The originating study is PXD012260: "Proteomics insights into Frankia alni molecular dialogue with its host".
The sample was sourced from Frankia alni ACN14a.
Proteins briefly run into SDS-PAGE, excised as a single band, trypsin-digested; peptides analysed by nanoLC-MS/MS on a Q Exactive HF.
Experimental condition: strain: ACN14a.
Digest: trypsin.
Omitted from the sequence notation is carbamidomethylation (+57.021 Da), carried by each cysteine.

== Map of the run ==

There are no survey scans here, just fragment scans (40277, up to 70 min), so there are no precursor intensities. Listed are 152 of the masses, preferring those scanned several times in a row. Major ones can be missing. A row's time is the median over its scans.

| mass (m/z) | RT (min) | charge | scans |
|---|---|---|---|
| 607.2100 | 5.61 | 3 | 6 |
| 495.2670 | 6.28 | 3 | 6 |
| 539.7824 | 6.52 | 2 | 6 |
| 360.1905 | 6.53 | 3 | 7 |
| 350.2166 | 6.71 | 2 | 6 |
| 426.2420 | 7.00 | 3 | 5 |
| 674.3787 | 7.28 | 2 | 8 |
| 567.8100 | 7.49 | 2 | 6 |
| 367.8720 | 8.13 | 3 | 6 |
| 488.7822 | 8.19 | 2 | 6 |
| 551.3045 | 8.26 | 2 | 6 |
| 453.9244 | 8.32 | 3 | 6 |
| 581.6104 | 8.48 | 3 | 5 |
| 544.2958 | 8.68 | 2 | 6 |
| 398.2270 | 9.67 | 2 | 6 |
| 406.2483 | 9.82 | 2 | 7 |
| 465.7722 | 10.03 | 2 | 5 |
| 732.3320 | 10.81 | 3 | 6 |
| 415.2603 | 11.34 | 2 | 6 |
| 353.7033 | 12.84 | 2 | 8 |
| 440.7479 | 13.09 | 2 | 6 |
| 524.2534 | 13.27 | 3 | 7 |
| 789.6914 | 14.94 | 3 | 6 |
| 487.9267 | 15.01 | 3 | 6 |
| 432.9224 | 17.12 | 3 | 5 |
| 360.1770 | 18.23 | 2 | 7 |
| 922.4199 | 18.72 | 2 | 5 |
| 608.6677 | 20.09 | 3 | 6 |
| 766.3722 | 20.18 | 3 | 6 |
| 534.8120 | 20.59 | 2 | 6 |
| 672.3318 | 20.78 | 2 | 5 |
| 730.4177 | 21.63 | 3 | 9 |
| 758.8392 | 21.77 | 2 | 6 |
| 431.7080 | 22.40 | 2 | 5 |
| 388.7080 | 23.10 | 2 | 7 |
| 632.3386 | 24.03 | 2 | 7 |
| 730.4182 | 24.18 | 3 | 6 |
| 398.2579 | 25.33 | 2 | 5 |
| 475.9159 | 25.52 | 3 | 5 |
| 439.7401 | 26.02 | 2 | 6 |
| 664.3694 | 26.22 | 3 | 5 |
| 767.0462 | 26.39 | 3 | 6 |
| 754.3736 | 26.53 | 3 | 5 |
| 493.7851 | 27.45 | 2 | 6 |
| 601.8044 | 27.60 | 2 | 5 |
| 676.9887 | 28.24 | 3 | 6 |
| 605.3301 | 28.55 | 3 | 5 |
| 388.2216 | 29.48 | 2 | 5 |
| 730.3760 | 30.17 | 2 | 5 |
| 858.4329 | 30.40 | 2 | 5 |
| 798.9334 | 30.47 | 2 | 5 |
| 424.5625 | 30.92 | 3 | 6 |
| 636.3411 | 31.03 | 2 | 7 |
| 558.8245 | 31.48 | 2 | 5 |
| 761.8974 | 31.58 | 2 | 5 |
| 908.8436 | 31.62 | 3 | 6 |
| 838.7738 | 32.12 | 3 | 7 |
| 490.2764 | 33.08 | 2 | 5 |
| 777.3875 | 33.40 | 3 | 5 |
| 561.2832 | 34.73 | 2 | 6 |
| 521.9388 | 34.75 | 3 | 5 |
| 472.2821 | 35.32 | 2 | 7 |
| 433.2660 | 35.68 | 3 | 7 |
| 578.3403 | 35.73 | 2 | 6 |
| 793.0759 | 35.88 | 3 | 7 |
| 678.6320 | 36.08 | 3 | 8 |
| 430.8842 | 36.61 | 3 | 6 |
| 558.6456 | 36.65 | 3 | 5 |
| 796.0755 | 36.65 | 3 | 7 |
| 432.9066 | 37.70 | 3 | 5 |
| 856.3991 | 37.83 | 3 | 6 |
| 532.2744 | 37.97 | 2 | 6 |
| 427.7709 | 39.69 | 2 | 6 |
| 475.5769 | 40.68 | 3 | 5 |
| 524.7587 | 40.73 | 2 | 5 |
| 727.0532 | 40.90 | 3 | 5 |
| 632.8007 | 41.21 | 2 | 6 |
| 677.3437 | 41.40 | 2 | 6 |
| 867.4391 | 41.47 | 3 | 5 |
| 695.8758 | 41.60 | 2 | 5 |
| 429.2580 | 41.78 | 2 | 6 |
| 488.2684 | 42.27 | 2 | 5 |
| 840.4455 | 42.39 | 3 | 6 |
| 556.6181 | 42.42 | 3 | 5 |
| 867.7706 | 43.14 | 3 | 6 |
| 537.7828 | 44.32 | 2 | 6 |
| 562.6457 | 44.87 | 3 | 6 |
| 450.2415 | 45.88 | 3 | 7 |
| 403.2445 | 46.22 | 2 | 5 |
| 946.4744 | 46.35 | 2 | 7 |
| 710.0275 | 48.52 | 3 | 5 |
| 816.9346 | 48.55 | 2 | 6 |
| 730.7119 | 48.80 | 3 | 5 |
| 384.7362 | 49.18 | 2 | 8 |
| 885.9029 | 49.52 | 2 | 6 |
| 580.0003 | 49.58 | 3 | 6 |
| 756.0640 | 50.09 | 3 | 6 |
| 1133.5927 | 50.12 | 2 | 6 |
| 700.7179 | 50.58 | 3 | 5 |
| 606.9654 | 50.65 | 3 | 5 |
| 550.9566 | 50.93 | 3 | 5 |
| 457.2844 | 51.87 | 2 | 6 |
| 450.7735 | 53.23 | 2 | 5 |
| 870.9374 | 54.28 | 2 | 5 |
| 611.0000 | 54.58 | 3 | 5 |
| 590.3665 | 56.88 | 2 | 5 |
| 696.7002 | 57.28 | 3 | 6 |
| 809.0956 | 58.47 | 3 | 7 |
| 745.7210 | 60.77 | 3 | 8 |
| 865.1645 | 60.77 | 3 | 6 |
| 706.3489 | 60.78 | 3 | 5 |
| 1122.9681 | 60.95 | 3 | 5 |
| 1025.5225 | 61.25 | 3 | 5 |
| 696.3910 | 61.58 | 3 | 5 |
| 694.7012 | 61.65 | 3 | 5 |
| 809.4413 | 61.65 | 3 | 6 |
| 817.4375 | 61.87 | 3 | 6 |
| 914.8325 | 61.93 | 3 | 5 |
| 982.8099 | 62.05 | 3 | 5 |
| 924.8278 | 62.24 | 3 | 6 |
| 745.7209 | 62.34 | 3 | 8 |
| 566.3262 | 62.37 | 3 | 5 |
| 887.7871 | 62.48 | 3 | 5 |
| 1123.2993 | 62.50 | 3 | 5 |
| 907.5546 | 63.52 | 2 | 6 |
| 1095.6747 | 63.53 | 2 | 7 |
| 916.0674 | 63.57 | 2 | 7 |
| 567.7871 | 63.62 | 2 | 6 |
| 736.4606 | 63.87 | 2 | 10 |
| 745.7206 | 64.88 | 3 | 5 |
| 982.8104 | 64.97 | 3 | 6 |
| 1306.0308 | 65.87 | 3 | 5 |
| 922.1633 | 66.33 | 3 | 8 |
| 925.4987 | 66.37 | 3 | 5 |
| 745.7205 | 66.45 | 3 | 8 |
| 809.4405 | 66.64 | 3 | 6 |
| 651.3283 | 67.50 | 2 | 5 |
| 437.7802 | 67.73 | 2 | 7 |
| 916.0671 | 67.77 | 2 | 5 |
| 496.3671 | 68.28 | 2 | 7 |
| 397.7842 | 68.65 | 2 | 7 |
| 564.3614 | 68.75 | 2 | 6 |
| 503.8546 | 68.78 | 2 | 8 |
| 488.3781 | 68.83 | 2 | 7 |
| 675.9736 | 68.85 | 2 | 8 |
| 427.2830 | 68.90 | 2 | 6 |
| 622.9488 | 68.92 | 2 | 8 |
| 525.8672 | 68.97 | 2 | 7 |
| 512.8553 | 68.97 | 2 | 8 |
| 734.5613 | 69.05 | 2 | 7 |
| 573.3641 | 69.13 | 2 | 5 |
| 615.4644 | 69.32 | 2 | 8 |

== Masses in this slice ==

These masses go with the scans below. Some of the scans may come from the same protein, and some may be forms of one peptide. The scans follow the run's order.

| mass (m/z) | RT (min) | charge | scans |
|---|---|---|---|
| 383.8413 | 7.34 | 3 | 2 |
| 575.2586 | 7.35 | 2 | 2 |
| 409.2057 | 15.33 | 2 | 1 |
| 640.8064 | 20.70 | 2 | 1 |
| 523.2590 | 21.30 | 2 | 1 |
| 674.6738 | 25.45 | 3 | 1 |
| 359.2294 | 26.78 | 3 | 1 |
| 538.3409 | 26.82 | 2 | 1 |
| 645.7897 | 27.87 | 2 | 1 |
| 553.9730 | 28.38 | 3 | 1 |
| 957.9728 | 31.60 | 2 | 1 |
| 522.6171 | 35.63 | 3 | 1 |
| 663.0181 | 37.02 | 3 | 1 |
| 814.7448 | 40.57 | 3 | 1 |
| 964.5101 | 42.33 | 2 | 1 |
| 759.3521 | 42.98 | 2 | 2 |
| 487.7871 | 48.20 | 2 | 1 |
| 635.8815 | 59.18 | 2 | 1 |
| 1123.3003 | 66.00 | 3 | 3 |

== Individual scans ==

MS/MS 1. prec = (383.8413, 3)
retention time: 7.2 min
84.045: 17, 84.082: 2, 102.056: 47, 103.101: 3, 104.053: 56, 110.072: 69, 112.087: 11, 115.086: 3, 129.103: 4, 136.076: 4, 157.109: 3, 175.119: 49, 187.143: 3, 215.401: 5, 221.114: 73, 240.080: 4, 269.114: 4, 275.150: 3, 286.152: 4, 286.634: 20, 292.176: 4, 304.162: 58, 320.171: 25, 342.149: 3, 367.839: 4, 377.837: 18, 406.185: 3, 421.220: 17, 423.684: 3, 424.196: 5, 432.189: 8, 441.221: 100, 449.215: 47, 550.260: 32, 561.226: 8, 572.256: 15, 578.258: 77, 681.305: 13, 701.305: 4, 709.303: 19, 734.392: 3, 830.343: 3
Ion assignments: 175.12 is y_1 +R; 304.16 is y_2 +E; 441.22 is y_3 +H; 221.11 is y_3++; 572.26 is y_4 +M; 286.63 is y_4++; 701.31 is y_5 +E; 830.34 is y_6 +E; 320.17 is b_2 +RY; 449.22 is b_3 +E; 578.26 is b_4 +E; 709.30 is b_5 +M; 423.68 is b_6++ +H; 157.11 is y_1-H2O; 286.15 is y_2-H2O; 424.20 is y_3-NH3; 342.15 is y_5-H2O++; 432.19 is b_3-NH3; 561.23 is b_4-NH3; 292.18 is a_2; 421.22 is a_3; 550.26 is a_4; 681.31 is a_5; 377.84 is p-H2O+++; 84.05 is imm. E-H2O; 102.06 is imm. E; 104.05 is imm. M; 110.07 is imm. H; 112.09 is imm. R-NH3; 136.08 is imm. Y
Top candidate: RYEEMHER
Match probability: 99%

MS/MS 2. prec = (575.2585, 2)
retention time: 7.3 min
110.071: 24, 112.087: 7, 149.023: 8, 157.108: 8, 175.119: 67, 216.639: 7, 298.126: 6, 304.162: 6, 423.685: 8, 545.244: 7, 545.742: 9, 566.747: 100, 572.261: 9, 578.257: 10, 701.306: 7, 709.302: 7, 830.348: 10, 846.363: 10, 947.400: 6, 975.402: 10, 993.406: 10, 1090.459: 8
Same neutral mass as scan 1, at another charge and at about the same time. Recurring here: that scan's b_4, b_5, b_6++, y_1, y_2, y_4, y_5 and y_6.
Ion assignments: 175.12 is y_1 +R; 304.16 is y_2 +E; 572.26 is y_4 +MH; 701.31 is y_5 +E; 830.35 is y_6 +E; 993.41 is y_7 +Y; 578.26 is b_4; 709.30 is b_5 +M; 846.36 is b_6 +H; 423.69 is b_6++; 975.40 is b_7 +E; 157.11 is y_1-H2O; 947.40 is a_7; 566.75 is p-NH3++; 110.07 is imm. H; 112.09 is imm. R-NH3
Top candidate: RYEEMHER
Match probability: 99%

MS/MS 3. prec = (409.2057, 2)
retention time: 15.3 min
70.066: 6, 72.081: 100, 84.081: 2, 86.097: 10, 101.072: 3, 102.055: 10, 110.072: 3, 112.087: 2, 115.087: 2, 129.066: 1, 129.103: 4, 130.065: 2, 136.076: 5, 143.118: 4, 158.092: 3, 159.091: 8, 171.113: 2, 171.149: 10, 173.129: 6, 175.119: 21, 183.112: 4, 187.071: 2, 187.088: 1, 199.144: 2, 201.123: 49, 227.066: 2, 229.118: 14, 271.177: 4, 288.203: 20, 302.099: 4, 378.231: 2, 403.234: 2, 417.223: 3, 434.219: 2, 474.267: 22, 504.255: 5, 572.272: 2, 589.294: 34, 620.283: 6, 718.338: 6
Ion assignments: 175.12 is y_1 +R; 288.20 is y_2 +L; 474.27 is y_4 +GE; 589.29 is y_5 +D; 718.34 is y_6 +E; 229.12 is b_2 +VE; 158.09 is y_1-NH3; 271.18 is y_2-NH3; 572.27 is y_5-NH3; 201.12 is a_2; 187.07 is int GE; 302.10 is int EDG; 72.08 is imm. V; 86.10 is imm. L/I; 102.06 is imm. E; 112.09 is imm. R-NH3
Top candidate: VEDGELR
Match probability: 99%

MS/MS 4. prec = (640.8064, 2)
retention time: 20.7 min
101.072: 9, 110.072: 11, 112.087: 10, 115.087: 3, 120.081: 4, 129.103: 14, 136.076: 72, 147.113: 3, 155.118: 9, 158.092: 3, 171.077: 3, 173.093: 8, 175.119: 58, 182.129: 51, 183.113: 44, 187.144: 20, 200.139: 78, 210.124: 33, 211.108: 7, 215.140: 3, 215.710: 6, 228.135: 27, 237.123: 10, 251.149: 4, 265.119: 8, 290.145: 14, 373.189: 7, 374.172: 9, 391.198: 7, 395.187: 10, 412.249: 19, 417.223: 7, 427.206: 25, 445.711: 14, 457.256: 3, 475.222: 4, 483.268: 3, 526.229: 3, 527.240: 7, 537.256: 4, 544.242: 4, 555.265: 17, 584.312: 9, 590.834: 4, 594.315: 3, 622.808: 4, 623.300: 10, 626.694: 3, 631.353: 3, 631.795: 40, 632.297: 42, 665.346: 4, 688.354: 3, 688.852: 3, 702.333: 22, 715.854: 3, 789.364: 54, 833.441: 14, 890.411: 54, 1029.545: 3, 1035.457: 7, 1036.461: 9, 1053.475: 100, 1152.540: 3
Ion assignments: 175.12 is y_1 +R; 290.15 is y_2 +D; 427.21 is y_3 +H; 555.27 is y_4 +Q; 702.33 is y_5 +F; 789.36 is y_6 +S; 395.19 is y_6++; 890.41 is y_7 +T; 445.71 is y_7++; 1053.48 is y_8 +Y; 527.24 is y_8++; 1152.54 is y_9 +V; 228.14 is b_2 +QV; 391.20 is b_3 +Y; 158.09 is y_1-NH3; 537.26 is y_4-H2O; 1035.46 is y_8-H2O; 210.12 is b_2-H2O; 211.11 is b_2-NH3; 373.19 is b_3-H2O; 374.17 is b_3-NH3; 475.22 is b_4-NH3; 101.07 is a_1; 200.14 is a_2; 631.80 is p-H2O++; 632.30 is p-NH3++; 237.12 is int YT-CO; 265.12 is int YT; 110.07 is imm. H; 112.09 is imm. R-NH3; 120.08 is imm. F; 136.08 is imm. Y; 1036.46 is y_8-H2O isotope
Top candidate: QVYTSFQHDR
Match probability: 99%

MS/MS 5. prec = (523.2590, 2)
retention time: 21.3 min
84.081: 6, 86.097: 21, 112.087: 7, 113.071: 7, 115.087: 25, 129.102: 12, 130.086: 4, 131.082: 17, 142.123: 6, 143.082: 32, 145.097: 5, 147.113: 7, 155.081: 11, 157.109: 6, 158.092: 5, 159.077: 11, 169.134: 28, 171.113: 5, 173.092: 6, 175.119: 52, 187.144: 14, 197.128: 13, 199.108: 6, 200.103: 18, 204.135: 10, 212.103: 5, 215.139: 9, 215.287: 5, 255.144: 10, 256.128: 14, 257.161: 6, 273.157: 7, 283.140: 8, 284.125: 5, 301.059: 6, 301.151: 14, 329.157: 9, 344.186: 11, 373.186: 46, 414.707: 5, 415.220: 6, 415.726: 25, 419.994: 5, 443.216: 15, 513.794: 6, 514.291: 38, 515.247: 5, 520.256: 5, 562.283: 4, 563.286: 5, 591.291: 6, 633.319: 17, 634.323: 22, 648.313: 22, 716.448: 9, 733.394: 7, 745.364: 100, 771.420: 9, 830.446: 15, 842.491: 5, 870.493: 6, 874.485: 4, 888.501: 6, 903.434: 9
Ion assignments: 175.12 is y_1 +R; 520.26 is y_4 +MVD; 591.29 is y_5 +A; 648.31 is y_6 +G; 745.36 is y_7 +P; 373.19 is y_7++; 903.43 is y_9 +GT; 143.08 is b_2 +AA; 200.10 is b_3 +G; 301.15 is b_4 +T; 157.11 is y_1-H2O; 158.09 is y_1-NH3; 414.71 is y_8-H2O++; 443.22 is y_9-H2O++; 283.14 is b_4-H2O; 115.09 is a_2; 273.16 is a_4; 131.08 is int GT-CO; 155.08 is int PG; 159.08 is int GT; 171.11 is int TP-CO; 199.11 is int TP; 256.13 is int GTP; 112.09 is imm. R-NH3
Top candidate: AAGTPGAMVDR
Match probability: 99%

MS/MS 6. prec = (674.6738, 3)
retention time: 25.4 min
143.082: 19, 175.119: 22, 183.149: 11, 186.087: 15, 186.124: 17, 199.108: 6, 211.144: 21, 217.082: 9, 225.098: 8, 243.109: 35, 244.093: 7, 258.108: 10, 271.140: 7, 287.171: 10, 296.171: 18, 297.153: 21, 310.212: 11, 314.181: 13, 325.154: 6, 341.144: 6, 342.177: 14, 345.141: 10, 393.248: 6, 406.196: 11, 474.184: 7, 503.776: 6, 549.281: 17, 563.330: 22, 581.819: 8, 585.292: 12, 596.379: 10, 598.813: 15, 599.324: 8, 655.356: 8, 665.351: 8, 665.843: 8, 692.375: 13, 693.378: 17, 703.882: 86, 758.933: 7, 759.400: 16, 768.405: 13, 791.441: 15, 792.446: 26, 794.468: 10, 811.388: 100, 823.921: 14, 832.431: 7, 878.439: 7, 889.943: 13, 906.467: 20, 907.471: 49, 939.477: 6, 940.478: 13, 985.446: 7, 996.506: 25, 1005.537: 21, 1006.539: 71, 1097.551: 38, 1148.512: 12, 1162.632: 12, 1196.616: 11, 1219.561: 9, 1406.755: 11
Ion assignments: 175.12 is y_1 +R; 585.29 is y_5; 811.39 is y_7 +PE; 406.20 is y_7++; 939.48 is y_8 +K; 996.51 is y_9 +G; 1097.55 is y_10 +T; 549.28 is y_10++; 1196.62 is y_11 +V; 598.81 is y_11++; 655.36 is y_12++ +L; 1406.76 is y_13 +P; 703.88 is y_13++; 768.41 is y_14++ +E; 832.43 is y_15++ +Q; 889.94 is y_16++ +D; 940.48 is y_17++ +T; 143.08 is b_2 +AA; 759.40 is y_14-H2O++; 823.92 is y_15-NH3++; 341.14 is b_4-H2O; 183.15 is int PL-CO; 186.12 is int GK; 211.14 is int PL; 217.08 is int TD; 244.09 is int DQ; 258.11 is int QE; 287.17 is int TGK; 310.21 is int PLV; 345.14 is int TDQ; 474.18 is int TDQE; 596.38 is int PLVTGK
Top candidate: AATDQEPLVTGKPEAAMHR
Match probability: 99%
Likely also present: ANGVVDVEPYRK/2 at m/z 673.86, with 186.09 is b_2; 243.11 is b_3; 342.18 is b_4; 563.33 is y_4; 692.38 is y_5; 791.44 is y_6; 906.47 is y_7; 1005.54 is y_8

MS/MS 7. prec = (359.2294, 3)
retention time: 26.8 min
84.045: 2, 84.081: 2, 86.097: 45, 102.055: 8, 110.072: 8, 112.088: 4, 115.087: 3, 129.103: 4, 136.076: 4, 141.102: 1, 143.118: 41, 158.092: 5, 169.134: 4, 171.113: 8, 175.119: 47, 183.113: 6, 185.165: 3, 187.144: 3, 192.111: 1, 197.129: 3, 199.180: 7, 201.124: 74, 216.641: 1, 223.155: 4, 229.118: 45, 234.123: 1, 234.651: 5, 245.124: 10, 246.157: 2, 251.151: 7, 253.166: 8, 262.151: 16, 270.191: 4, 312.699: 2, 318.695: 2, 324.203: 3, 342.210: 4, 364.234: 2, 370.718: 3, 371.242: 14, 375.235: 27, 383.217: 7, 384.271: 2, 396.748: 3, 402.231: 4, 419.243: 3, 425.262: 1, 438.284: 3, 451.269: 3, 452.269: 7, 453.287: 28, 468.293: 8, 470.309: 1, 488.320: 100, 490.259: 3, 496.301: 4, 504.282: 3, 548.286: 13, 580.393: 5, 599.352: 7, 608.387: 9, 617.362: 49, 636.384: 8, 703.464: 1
Ion assignments: 175.12 is y_1 +R; 371.24 is y_3 +PV; 468.29 is y_4 +P; 234.65 is y_4++; 636.38 is y_6 +PA; 318.70 is y_6++; 396.75 is y_7++ +R; 453.29 is y_8++ +L; 171.11 is b_2 +GL; 608.39 is b_6; 158.09 is y_1-NH3; 451.27 is y_4-NH3; 143.12 is a_2; 580.39 is a_6; 438.28 is int LRPA; 86.10 is imm. L/I; 112.09 is imm. R-NH3
Top candidate: GLLRPAPPVR
Match probability: 99%

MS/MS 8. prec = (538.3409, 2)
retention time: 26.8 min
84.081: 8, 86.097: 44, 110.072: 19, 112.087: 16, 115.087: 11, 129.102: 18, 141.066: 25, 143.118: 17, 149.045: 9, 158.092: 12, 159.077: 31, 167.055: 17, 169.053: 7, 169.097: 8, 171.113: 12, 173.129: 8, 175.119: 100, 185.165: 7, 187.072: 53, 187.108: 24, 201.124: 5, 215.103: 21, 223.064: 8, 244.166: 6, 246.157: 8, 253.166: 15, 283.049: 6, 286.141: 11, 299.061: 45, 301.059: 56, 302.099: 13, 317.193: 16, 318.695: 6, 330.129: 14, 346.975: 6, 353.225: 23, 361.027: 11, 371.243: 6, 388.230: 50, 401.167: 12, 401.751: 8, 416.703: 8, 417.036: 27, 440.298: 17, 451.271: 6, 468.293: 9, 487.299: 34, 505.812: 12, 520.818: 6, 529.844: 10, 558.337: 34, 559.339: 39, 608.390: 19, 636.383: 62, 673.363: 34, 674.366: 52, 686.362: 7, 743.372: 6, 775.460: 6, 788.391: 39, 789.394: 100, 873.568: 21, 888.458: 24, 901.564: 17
Same neutral mass as scan 7, at another charge and at about the same time. The peaks in common include scan 7's b_2, b_6, y_1, y_3, y_4, y_6 and y_6++.
Ion assignments: 175.12 is y_1 +R; 371.24 is y_3 +PV; 468.29 is y_4 +P; 636.38 is y_6 +PA; 318.70 is y_6++; 171.11 is b_2 +GL; 440.30 is b_4 +LR; 608.39 is b_6 +PA; 353.23 is b_7++ +P; 401.75 is b_8++ +P; 901.56 is b_9 +V; 158.09 is y_1-NH3; 451.27 is y_4-NH3; 775.46 is y_7-NH3; 388.23 is y_7-NH3++; 143.12 is a_2; 873.57 is a_9; 86.10 is imm. L/I; 112.09 is imm. R-NH3
Top candidate: GLLRPAPPVR
Match probability: 99%
Likely also present: ADVDDAVAAAR/2 at m/z 537.26, with 187.07 is b_2; 246.16 is y_2; 286.14 is b_3; 317.19 is y_3; 401.17 is b_4; 487.30 is y_5; 558.34 is y_6; 673.36 is y_7; 788.39 is y_8

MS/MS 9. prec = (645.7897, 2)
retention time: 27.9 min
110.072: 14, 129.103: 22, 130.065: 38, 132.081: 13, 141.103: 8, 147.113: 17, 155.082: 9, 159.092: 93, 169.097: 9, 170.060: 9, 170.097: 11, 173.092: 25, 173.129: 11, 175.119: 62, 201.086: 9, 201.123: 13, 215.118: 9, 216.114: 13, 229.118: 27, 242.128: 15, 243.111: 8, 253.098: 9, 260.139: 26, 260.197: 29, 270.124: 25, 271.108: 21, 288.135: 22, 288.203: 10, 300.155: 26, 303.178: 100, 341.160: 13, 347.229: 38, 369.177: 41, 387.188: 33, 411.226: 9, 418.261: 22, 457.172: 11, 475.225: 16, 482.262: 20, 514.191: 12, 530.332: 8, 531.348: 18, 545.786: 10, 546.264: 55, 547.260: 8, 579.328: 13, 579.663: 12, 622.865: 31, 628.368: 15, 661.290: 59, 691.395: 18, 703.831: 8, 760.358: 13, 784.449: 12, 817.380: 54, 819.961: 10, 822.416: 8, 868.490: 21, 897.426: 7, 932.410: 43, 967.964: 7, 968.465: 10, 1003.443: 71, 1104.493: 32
Ion assignments: 175.12 is y_1 +R; 303.18 is y_2 +Q; 475.23 is y_4 +GD; 546.26 is y_5 +A; 661.29 is y_6 +D; 760.36 is y_7 +V; 817.38 is y_8 +G; 932.41 is y_9 +D; 1003.44 is y_10 +A; 1104.49 is y_11 +T; 288.14 is b_2 +WT; 270.12 is b_2-H2O; 341.16 is b_3-H2O; 260.14 is a_2; 155.08 is int TA-H2O; 173.09 is int TA; 159.09 is imm. W
Top candidate: WTADGVDAGDQR
Match probability: 99%

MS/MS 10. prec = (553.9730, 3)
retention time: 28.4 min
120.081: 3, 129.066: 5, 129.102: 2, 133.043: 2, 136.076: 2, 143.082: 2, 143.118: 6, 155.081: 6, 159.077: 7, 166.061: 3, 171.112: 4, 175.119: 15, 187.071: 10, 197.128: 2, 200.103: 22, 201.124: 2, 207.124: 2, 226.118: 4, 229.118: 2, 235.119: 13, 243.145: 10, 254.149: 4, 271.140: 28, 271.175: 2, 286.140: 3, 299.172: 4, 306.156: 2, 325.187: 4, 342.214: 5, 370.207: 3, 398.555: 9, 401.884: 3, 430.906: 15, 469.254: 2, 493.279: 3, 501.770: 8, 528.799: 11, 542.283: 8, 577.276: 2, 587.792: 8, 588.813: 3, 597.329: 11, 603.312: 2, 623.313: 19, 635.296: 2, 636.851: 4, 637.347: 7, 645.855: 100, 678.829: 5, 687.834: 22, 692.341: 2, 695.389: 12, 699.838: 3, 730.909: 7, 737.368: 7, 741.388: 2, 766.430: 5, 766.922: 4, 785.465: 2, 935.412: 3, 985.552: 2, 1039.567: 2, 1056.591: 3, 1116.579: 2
Ion assignments: 175.12 is y_1 +R; 985.55 is y_10; 493.28 is y_10++; 1056.59 is y_11 +A; 528.80 is y_11++; 597.33 is y_12++ +H; 645.86 is y_13++ +P; 695.39 is y_14++ +V; 730.91 is y_15++ +A; 766.43 is y_16++ +A; 129.07 is b_2 +GA; 200.10 is b_3 +A; 271.14 is b_4 +A; 370.21 is b_5 +V; 1039.57 is y_11-NH3; 588.81 is y_12-NH3++; 637.35 is y_13-NH3++; 243.15 is a_4; 342.21 is a_5; 143.08 is int AA; 143.12 is int AV-CO; 171.11 is int AV; 197.13 is int VP; 207.12 is int PH-CO; 235.12 is int PH; 306.16 is int PHA; 577.28 is int PHAAEA
Top candidate: GAAAVPHAAEAIAAAGRR
Match probability: 99%

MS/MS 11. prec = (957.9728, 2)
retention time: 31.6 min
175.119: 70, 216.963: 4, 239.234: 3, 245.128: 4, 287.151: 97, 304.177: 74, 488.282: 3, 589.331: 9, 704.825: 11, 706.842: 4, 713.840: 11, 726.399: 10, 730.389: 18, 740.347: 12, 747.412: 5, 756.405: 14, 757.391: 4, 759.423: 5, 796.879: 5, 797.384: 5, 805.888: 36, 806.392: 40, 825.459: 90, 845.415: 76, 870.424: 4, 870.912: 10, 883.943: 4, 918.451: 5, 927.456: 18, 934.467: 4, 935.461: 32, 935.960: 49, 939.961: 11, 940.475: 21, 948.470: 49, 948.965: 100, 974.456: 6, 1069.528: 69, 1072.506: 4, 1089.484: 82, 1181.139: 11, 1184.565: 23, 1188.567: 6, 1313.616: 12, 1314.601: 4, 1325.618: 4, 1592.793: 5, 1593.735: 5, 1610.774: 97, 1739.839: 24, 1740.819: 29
Ion assignments: none made
Top candidate: no reliable match

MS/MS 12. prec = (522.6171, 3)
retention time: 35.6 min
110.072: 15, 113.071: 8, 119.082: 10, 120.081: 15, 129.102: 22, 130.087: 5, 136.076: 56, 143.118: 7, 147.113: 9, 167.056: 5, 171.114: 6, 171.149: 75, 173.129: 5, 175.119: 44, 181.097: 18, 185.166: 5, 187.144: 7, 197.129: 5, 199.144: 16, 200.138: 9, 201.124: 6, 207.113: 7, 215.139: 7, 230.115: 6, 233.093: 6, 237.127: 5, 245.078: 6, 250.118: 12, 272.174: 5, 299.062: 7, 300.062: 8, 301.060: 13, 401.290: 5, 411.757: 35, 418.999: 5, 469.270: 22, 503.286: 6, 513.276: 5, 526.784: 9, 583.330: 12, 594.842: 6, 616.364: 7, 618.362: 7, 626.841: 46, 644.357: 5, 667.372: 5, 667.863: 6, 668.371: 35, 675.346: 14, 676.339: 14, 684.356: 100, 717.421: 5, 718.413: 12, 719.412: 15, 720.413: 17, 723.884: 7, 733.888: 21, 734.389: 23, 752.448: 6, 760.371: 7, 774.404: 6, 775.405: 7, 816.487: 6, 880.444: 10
Ion assignments: 175.12 is y_1 +R; 411.76 is y_7++; 469.27 is y_8++ +D; 526.78 is y_9++ +D; 583.33 is y_10++ +L; 626.84 is y_11++ +S; 684.36 is y_12++ +D; 733.89 is y_13++ +V; 199.14 is b_2 +VV; 675.35 is y_12-H2O++; 171.15 is a_2; 143.12 is int AV-CO; 171.11 is int AV; 173.13 is int SL-CO; 201.12 is int SL; 110.07 is imm. H; 734.39 is y_13++ isotope
Top candidate: VVDSLDDAVAHIRR
Match probability: 99%

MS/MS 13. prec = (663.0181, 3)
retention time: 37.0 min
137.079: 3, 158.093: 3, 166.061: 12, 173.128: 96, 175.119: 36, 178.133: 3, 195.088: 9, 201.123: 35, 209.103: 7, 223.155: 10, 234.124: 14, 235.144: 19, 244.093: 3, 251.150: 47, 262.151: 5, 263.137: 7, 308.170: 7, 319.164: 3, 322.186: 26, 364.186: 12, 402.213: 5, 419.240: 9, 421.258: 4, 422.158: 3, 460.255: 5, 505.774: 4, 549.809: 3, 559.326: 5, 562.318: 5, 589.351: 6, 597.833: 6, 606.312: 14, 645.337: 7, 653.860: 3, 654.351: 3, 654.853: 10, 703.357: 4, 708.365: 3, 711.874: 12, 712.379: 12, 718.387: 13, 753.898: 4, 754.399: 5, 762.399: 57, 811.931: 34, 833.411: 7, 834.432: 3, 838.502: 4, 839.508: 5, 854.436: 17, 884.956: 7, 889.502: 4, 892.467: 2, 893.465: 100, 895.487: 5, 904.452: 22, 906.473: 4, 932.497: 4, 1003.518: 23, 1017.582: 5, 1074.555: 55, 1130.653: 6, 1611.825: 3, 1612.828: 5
Ion assignments: 175.12 is y_1 +R; 460.26 is y_4 +VAD; 854.44 is y_8; 505.77 is y_9++ +R; 562.32 is y_10++ +L; 597.83 is y_11++ +A; 654.85 is y_12++ +N; 711.87 is y_13++ +N; 762.40 is y_14++ +T; 811.93 is y_15++ +V; 893.47 is y_16++ +Y; 201.12 is b_2 +TV; 364.19 is b_3 +Y; 906.47 is b_17++; 158.09 is y_1-NH3; 703.36 is y_13-NH3++; 884.96 is y_16-NH3++; 173.13 is a_2; 235.14 is int VY-CO; 263.14 is int VY; 712.38 is y_13++ isotope
Top candidate: TVYVTNNALRPPAEVADR as its M+1 isotope
Match probability: 99%

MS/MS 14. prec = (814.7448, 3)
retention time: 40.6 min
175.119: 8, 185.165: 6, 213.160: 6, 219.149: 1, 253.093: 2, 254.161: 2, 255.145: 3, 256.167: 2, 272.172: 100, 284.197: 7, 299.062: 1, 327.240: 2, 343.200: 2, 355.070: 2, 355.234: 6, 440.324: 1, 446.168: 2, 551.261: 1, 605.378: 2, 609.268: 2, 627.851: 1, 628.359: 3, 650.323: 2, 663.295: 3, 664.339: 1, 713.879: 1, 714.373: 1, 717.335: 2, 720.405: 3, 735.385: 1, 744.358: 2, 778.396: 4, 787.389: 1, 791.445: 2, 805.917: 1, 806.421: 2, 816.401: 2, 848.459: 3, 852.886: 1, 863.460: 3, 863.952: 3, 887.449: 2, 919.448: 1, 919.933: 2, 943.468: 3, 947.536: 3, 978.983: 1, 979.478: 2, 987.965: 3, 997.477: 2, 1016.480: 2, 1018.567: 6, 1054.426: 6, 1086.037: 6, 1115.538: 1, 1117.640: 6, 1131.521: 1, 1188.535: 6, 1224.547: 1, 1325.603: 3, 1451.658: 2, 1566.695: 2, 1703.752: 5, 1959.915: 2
Ion assignments: 175.12 is y_1 +R; 272.17 is y_2 +P; 717.34 is y_6; 816.40 is y_7 +V; 887.45 is y_8 +A; 1016.48 is y_9 +E; 1131.52 is y_10 +D; 1188.54 is y_11 +G; 1325.60 is y_12 +H; 663.30 is y_12++; 987.97 is y_19++; 1115.54 is y_22++ +AAL; 213.16 is b_2 +VL; 284.20 is b_3 +A; 355.23 is b_4 +A; 605.38 is b_6 +LH; 720.41 is b_7 +D; 791.45 is b_8 +A; 848.46 is b_9 +G; 947.54 is b_10 +V; 1018.57 is b_11 +A; 1117.64 is b_12 +V; 627.85 is b_13++ +H; 713.88 is b_15++ +GD; 778.40 is b_16++ +E; 863.46 is b_18++ +AV; 943.47 is b_19++ +C; 978.98 is b_20++ +A; 1086.04 is b_22++ +VD; 254.16 is y_2-H2O; 255.15 is y_2-NH3; 185.17 is a_2; 327.24 is a_4; 253.09 is int HD; 256.17 is int LAA; 446.17 is int CAVD; 979.48 is b_20++ isotope
Top candidate: VLAALHDAGVAVHGDEAVCAVDPR
Match probability: 99%

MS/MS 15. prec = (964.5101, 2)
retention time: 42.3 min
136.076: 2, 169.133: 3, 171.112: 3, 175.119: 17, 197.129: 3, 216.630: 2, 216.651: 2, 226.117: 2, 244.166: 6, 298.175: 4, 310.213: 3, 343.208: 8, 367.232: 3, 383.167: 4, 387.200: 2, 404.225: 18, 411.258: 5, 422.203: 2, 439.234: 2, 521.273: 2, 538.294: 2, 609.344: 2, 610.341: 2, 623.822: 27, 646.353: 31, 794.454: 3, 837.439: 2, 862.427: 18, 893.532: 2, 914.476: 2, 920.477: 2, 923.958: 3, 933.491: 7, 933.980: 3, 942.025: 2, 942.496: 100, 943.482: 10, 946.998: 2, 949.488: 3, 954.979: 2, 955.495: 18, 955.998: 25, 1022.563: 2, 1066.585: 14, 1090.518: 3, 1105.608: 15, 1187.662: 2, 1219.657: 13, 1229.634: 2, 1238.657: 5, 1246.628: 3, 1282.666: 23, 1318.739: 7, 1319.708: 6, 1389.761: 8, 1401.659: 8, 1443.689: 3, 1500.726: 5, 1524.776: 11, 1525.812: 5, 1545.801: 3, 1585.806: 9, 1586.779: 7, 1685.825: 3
Ion assignments: 175.12 is y_1 +R; 404.23 is y_4 +AGT; 646.35 is y_6 +IE; 862.43 is y_8 +TD; 1090.52 is y_10 +LD; 1246.63 is y_11 +R; 623.82 is y_11++; 298.18 is b_3 +TPV; 411.26 is b_4 +I; 1066.59 is b_10; 1282.67 is b_12 +TD; 1524.78 is b_14 +IE; 387.20 is y_4-NH3; 1229.63 is y_11-NH3; 1401.66 is y_13-NH3; 1500.73 is y_14-NH3; 171.11 is a_2; 955.50 is p-H2O++; 956.00 is p-NH3++; 169.13 is int PV-CO; 197.13 is int PV; 310.21 is int PVI
Top candidate: TPVIVGDRLDTDIEAGTR
Match probability: 90%

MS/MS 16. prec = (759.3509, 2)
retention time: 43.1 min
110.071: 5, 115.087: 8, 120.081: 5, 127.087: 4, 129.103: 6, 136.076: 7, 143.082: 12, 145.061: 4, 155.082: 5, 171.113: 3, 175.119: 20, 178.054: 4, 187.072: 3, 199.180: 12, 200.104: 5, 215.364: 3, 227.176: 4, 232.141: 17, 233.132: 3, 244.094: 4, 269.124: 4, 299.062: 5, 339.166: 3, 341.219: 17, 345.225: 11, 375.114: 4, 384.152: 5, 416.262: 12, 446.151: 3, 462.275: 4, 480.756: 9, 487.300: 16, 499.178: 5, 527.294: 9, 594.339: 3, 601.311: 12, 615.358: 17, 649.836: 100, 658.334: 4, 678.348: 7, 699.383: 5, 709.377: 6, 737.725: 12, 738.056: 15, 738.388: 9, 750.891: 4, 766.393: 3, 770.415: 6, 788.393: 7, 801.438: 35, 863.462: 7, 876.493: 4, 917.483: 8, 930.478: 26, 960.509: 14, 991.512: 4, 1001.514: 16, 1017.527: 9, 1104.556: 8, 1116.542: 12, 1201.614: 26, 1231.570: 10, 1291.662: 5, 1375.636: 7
Ion assignments: 175.12 is y_1 +R; 232.14 is y_2 +G; 345.23 is y_3 +L; 416.26 is y_4 +A; 487.30 is y_5 +A; 615.36 is y_6 +Q; 801.44 is y_7 +W; 930.48 is y_8 +E; 1001.51 is y_9 +A; 1116.54 is y_10 +D; 1231.57 is y_11 +D; 1375.64 is y_13 +GS; 143.08 is b_2 +AA; 200.10 is b_3 +G; 269.12 is b_4-H2O; 384.15 is b_5-H2O; 499.18 is b_6-H2O; 115.09 is a_2; 375.11 is int GSDD
Top candidate: AAGSDDAEWQAALGR
Match probability: 99%

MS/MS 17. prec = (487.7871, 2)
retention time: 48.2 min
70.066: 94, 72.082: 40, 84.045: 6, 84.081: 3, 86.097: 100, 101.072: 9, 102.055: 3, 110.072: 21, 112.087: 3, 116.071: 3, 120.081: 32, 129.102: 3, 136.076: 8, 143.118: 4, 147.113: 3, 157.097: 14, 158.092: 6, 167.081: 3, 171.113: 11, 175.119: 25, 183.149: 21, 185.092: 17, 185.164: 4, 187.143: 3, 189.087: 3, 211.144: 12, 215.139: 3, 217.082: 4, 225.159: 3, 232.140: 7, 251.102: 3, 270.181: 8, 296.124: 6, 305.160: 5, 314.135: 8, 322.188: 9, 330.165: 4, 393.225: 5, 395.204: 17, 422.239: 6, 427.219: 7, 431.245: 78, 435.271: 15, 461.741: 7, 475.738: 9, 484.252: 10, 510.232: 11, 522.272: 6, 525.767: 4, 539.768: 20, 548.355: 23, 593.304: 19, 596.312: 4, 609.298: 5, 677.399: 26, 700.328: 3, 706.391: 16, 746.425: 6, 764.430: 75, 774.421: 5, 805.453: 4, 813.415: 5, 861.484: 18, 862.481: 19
Ion assignments: 175.12 is y_1 +R; 322.19 is y_2 +F; 435.27 is y_3 +I; 548.36 is y_4 +I; 677.40 is y_5 +E; 764.43 is y_6 +S; 861.48 is y_7 +P; 431.25 is y_7++; 211.14 is b_2 +LP; 427.22 is b_4 +SE; 158.09 is y_1-NH3; 305.16 is y_2-NH3; 746.43 is y_6-H2O; 422.24 is y_7-H2O++; 183.15 is a_2; 270.18 is a_3; 157.10 is int PS-CO; 167.08 is int PS-H2O; 185.09 is int PS; 189.09 is int SE-CO; 217.08 is int SE; 296.12 is int PSE-H2O; 314.14 is int PSE; 330.17 is int SEI; 70.07 is imm. P; 84.05 is imm. E-H2O; 86.10 is imm. L/I; 102.06 is imm. E; 112.09 is imm. R-NH3; 120.08 is imm. F; 862.48 is y_7 isotope
Top candidate: LPSEIIFR
Match probability: 99%

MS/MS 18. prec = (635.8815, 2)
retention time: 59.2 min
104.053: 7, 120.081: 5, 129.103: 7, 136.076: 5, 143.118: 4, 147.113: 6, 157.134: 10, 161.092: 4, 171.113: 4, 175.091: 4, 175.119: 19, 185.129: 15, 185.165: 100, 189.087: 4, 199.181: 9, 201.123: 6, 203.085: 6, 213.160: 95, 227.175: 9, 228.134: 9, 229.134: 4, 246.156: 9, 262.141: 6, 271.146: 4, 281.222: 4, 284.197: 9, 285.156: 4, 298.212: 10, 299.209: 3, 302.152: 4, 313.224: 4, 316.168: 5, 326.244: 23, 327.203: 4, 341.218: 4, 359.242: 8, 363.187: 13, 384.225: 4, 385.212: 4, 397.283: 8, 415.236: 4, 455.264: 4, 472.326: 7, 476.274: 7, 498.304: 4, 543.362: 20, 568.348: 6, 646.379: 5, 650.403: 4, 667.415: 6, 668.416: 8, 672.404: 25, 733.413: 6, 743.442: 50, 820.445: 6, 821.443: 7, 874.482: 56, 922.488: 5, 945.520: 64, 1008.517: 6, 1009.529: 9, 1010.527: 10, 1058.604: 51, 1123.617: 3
Ion assignments: 175.12 is y_1 +R; 246.16 is y_2 +A; 359.24 is y_3 +L; 472.33 is y_4 +L; 543.36 is y_5 +A; 672.40 is y_6 +E; 743.44 is y_7 +A; 874.48 is y_8 +M; 945.52 is y_9 +A; 1058.60 is y_10 +L; 213.16 is b_2 +VL; 326.24 is b_3 +L; 397.28 is b_4 +A; 185.17 is a_2; 157.13 is int LA-CO; 175.09 is int AM-CO; 185.13 is int LA; 199.18 is int LL-CO; 203.09 is int AM; 227.18 is int LL; 298.21 is int LLA; 316.17 is int LAM; 104.05 is imm. M
Top candidate: VLLAMAEALLAR
Match probability: 99%
Likely also present: VLGGLGVAIISTSSGLLTDK/3 at m/z 634.37, with 147.11 is y_1; 262.14 is y_2; 327.20 is b_4; 363.19 is y_3; 476.27 is y_4; 646.38 is y_6; 667.42 is b_8; 733.41 is y_7; 820.45 is y_8; 1008.52 is y_10

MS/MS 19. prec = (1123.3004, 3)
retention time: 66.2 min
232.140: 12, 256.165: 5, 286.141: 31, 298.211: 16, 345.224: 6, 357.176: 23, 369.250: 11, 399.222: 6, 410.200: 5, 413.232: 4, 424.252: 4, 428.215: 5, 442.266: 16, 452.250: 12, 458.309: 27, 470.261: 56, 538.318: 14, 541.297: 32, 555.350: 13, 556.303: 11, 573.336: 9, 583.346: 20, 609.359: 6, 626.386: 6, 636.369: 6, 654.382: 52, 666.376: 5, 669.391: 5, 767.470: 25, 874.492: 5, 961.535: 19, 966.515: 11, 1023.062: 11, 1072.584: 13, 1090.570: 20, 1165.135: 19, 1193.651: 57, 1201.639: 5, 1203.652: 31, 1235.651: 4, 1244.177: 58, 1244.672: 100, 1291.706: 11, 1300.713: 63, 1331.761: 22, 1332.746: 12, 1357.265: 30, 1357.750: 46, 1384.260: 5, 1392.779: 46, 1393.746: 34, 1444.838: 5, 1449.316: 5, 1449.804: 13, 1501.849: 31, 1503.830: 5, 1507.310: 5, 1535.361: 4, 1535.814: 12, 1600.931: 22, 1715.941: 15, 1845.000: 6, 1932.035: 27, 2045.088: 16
Ion assignments: none made
Top candidate: unassigned
Part of the spectrum fits: AILGDIAILTGGQVISEDVGLKLESTSLDLLGR/3 at m/z 1122.96, with 232.14 is y_2; 298.21 is b_3; 345.22 is y_3; 458.31 is y_4; 470.26 is b_5; 573.34 is y_5; 583.35 is b_6; 654.38 is b_7; 767.47 is b_8; 961.54 is y_9; 1090.57 is y_10; 1203.65 is y_11; 1331.76 is y_12; 1444.84 is y_13; 1501.85 is y_14; 1600.93 is y_15; 1845.00 is y_17; 1932.04 is y_18

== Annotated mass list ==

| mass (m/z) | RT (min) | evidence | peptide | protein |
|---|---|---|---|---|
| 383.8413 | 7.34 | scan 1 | RYEEMHER | Methyltransferase (Q0RG56) |
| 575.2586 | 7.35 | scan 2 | RYEEMHER | Methyltransferase (Q0RG56) |
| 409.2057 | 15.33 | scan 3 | VEDGELR | Pyridoxal phosphate phosphatase (Q0RFB9) |
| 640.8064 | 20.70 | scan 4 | QVYTSFQHDR | Amidohydrolase-related domain-containing protein (Q0RMH1) |
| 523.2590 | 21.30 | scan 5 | AAGTPGAMVDR | proA |
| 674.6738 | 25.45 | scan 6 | AATDQEPLVTGKPEAAMHR | Pyridoxal phosphate phosphatase (Q0RFB9) |
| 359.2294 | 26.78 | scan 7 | GLLRPAPPVR | Pyridoxal phosphate phosphatase (Q0RFB9) |
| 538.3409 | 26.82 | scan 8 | GLLRPAPPVR | Pyridoxal phosphate phosphatase (Q0RFB9) |
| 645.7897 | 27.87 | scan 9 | WTADGVDAGDQR | Pyridoxal phosphate phosphatase (Q0RFB9) |
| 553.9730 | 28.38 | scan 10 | GAAAVPHAAEAIAAAGRR | Pyridoxal phosphate phosphatase (Q0RFB9) |
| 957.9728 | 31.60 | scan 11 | not assigned | - |
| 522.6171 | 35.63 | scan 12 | VVDSLDDAVAHIRR | proA |
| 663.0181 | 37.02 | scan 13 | TVYVTNNALRPPAEVADR as its M+1 isotope | Pyridoxal phosphate phosphatase (Q0RFB9) |
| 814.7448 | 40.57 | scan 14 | VLAALHDAGVAVHGDEAVCAVDPR | proA |
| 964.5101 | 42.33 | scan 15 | TPVIVGDRLDTDIEAGTR | Pyridoxal phosphate phosphatase (Q0RFB9) |
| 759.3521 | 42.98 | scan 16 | AAGSDDAEWQAALGR | Methyltransferase (Q0RG56) |
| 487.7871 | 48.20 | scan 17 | LPSEIIFR | Amidohydrolase-related domain-containing protein (Q0RMH1) |
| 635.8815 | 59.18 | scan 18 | VLLAMAEALLAR | proA |
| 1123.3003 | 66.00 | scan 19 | not assigned | - |

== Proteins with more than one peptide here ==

- Scans 1, 2 and 16: 2 peptides of Methyltransferase (FRAAL4892, Q0RG56). These scans cover residues 163-170 and 174-188 of its 229 residues.
- Scans 3, 6, 7, 8, 9, 10, 13 and 15: 7 peptides of Pyridoxal phosphate phosphatase (FRAAL5187, Q0RFB9). These scans cover residues 38-55, 59-76, 194-212, 222-239, 275-284 and 303-321 of its 380 residues.
- Scans 4 and 17: 2 peptides of Amidohydrolase-related domain-containing protein (FRAAL2634, Q0RMH1). These scans cover residues 273-290 of its 356 residues.
- Scans 5, 12, 14 and 18: 4 peptides of Gamma-glutamyl phosphate reductase (proA, Q0RPF2). These scans cover residues 21-32, 49-59, 267-290 and 312-325 of its 407 residues.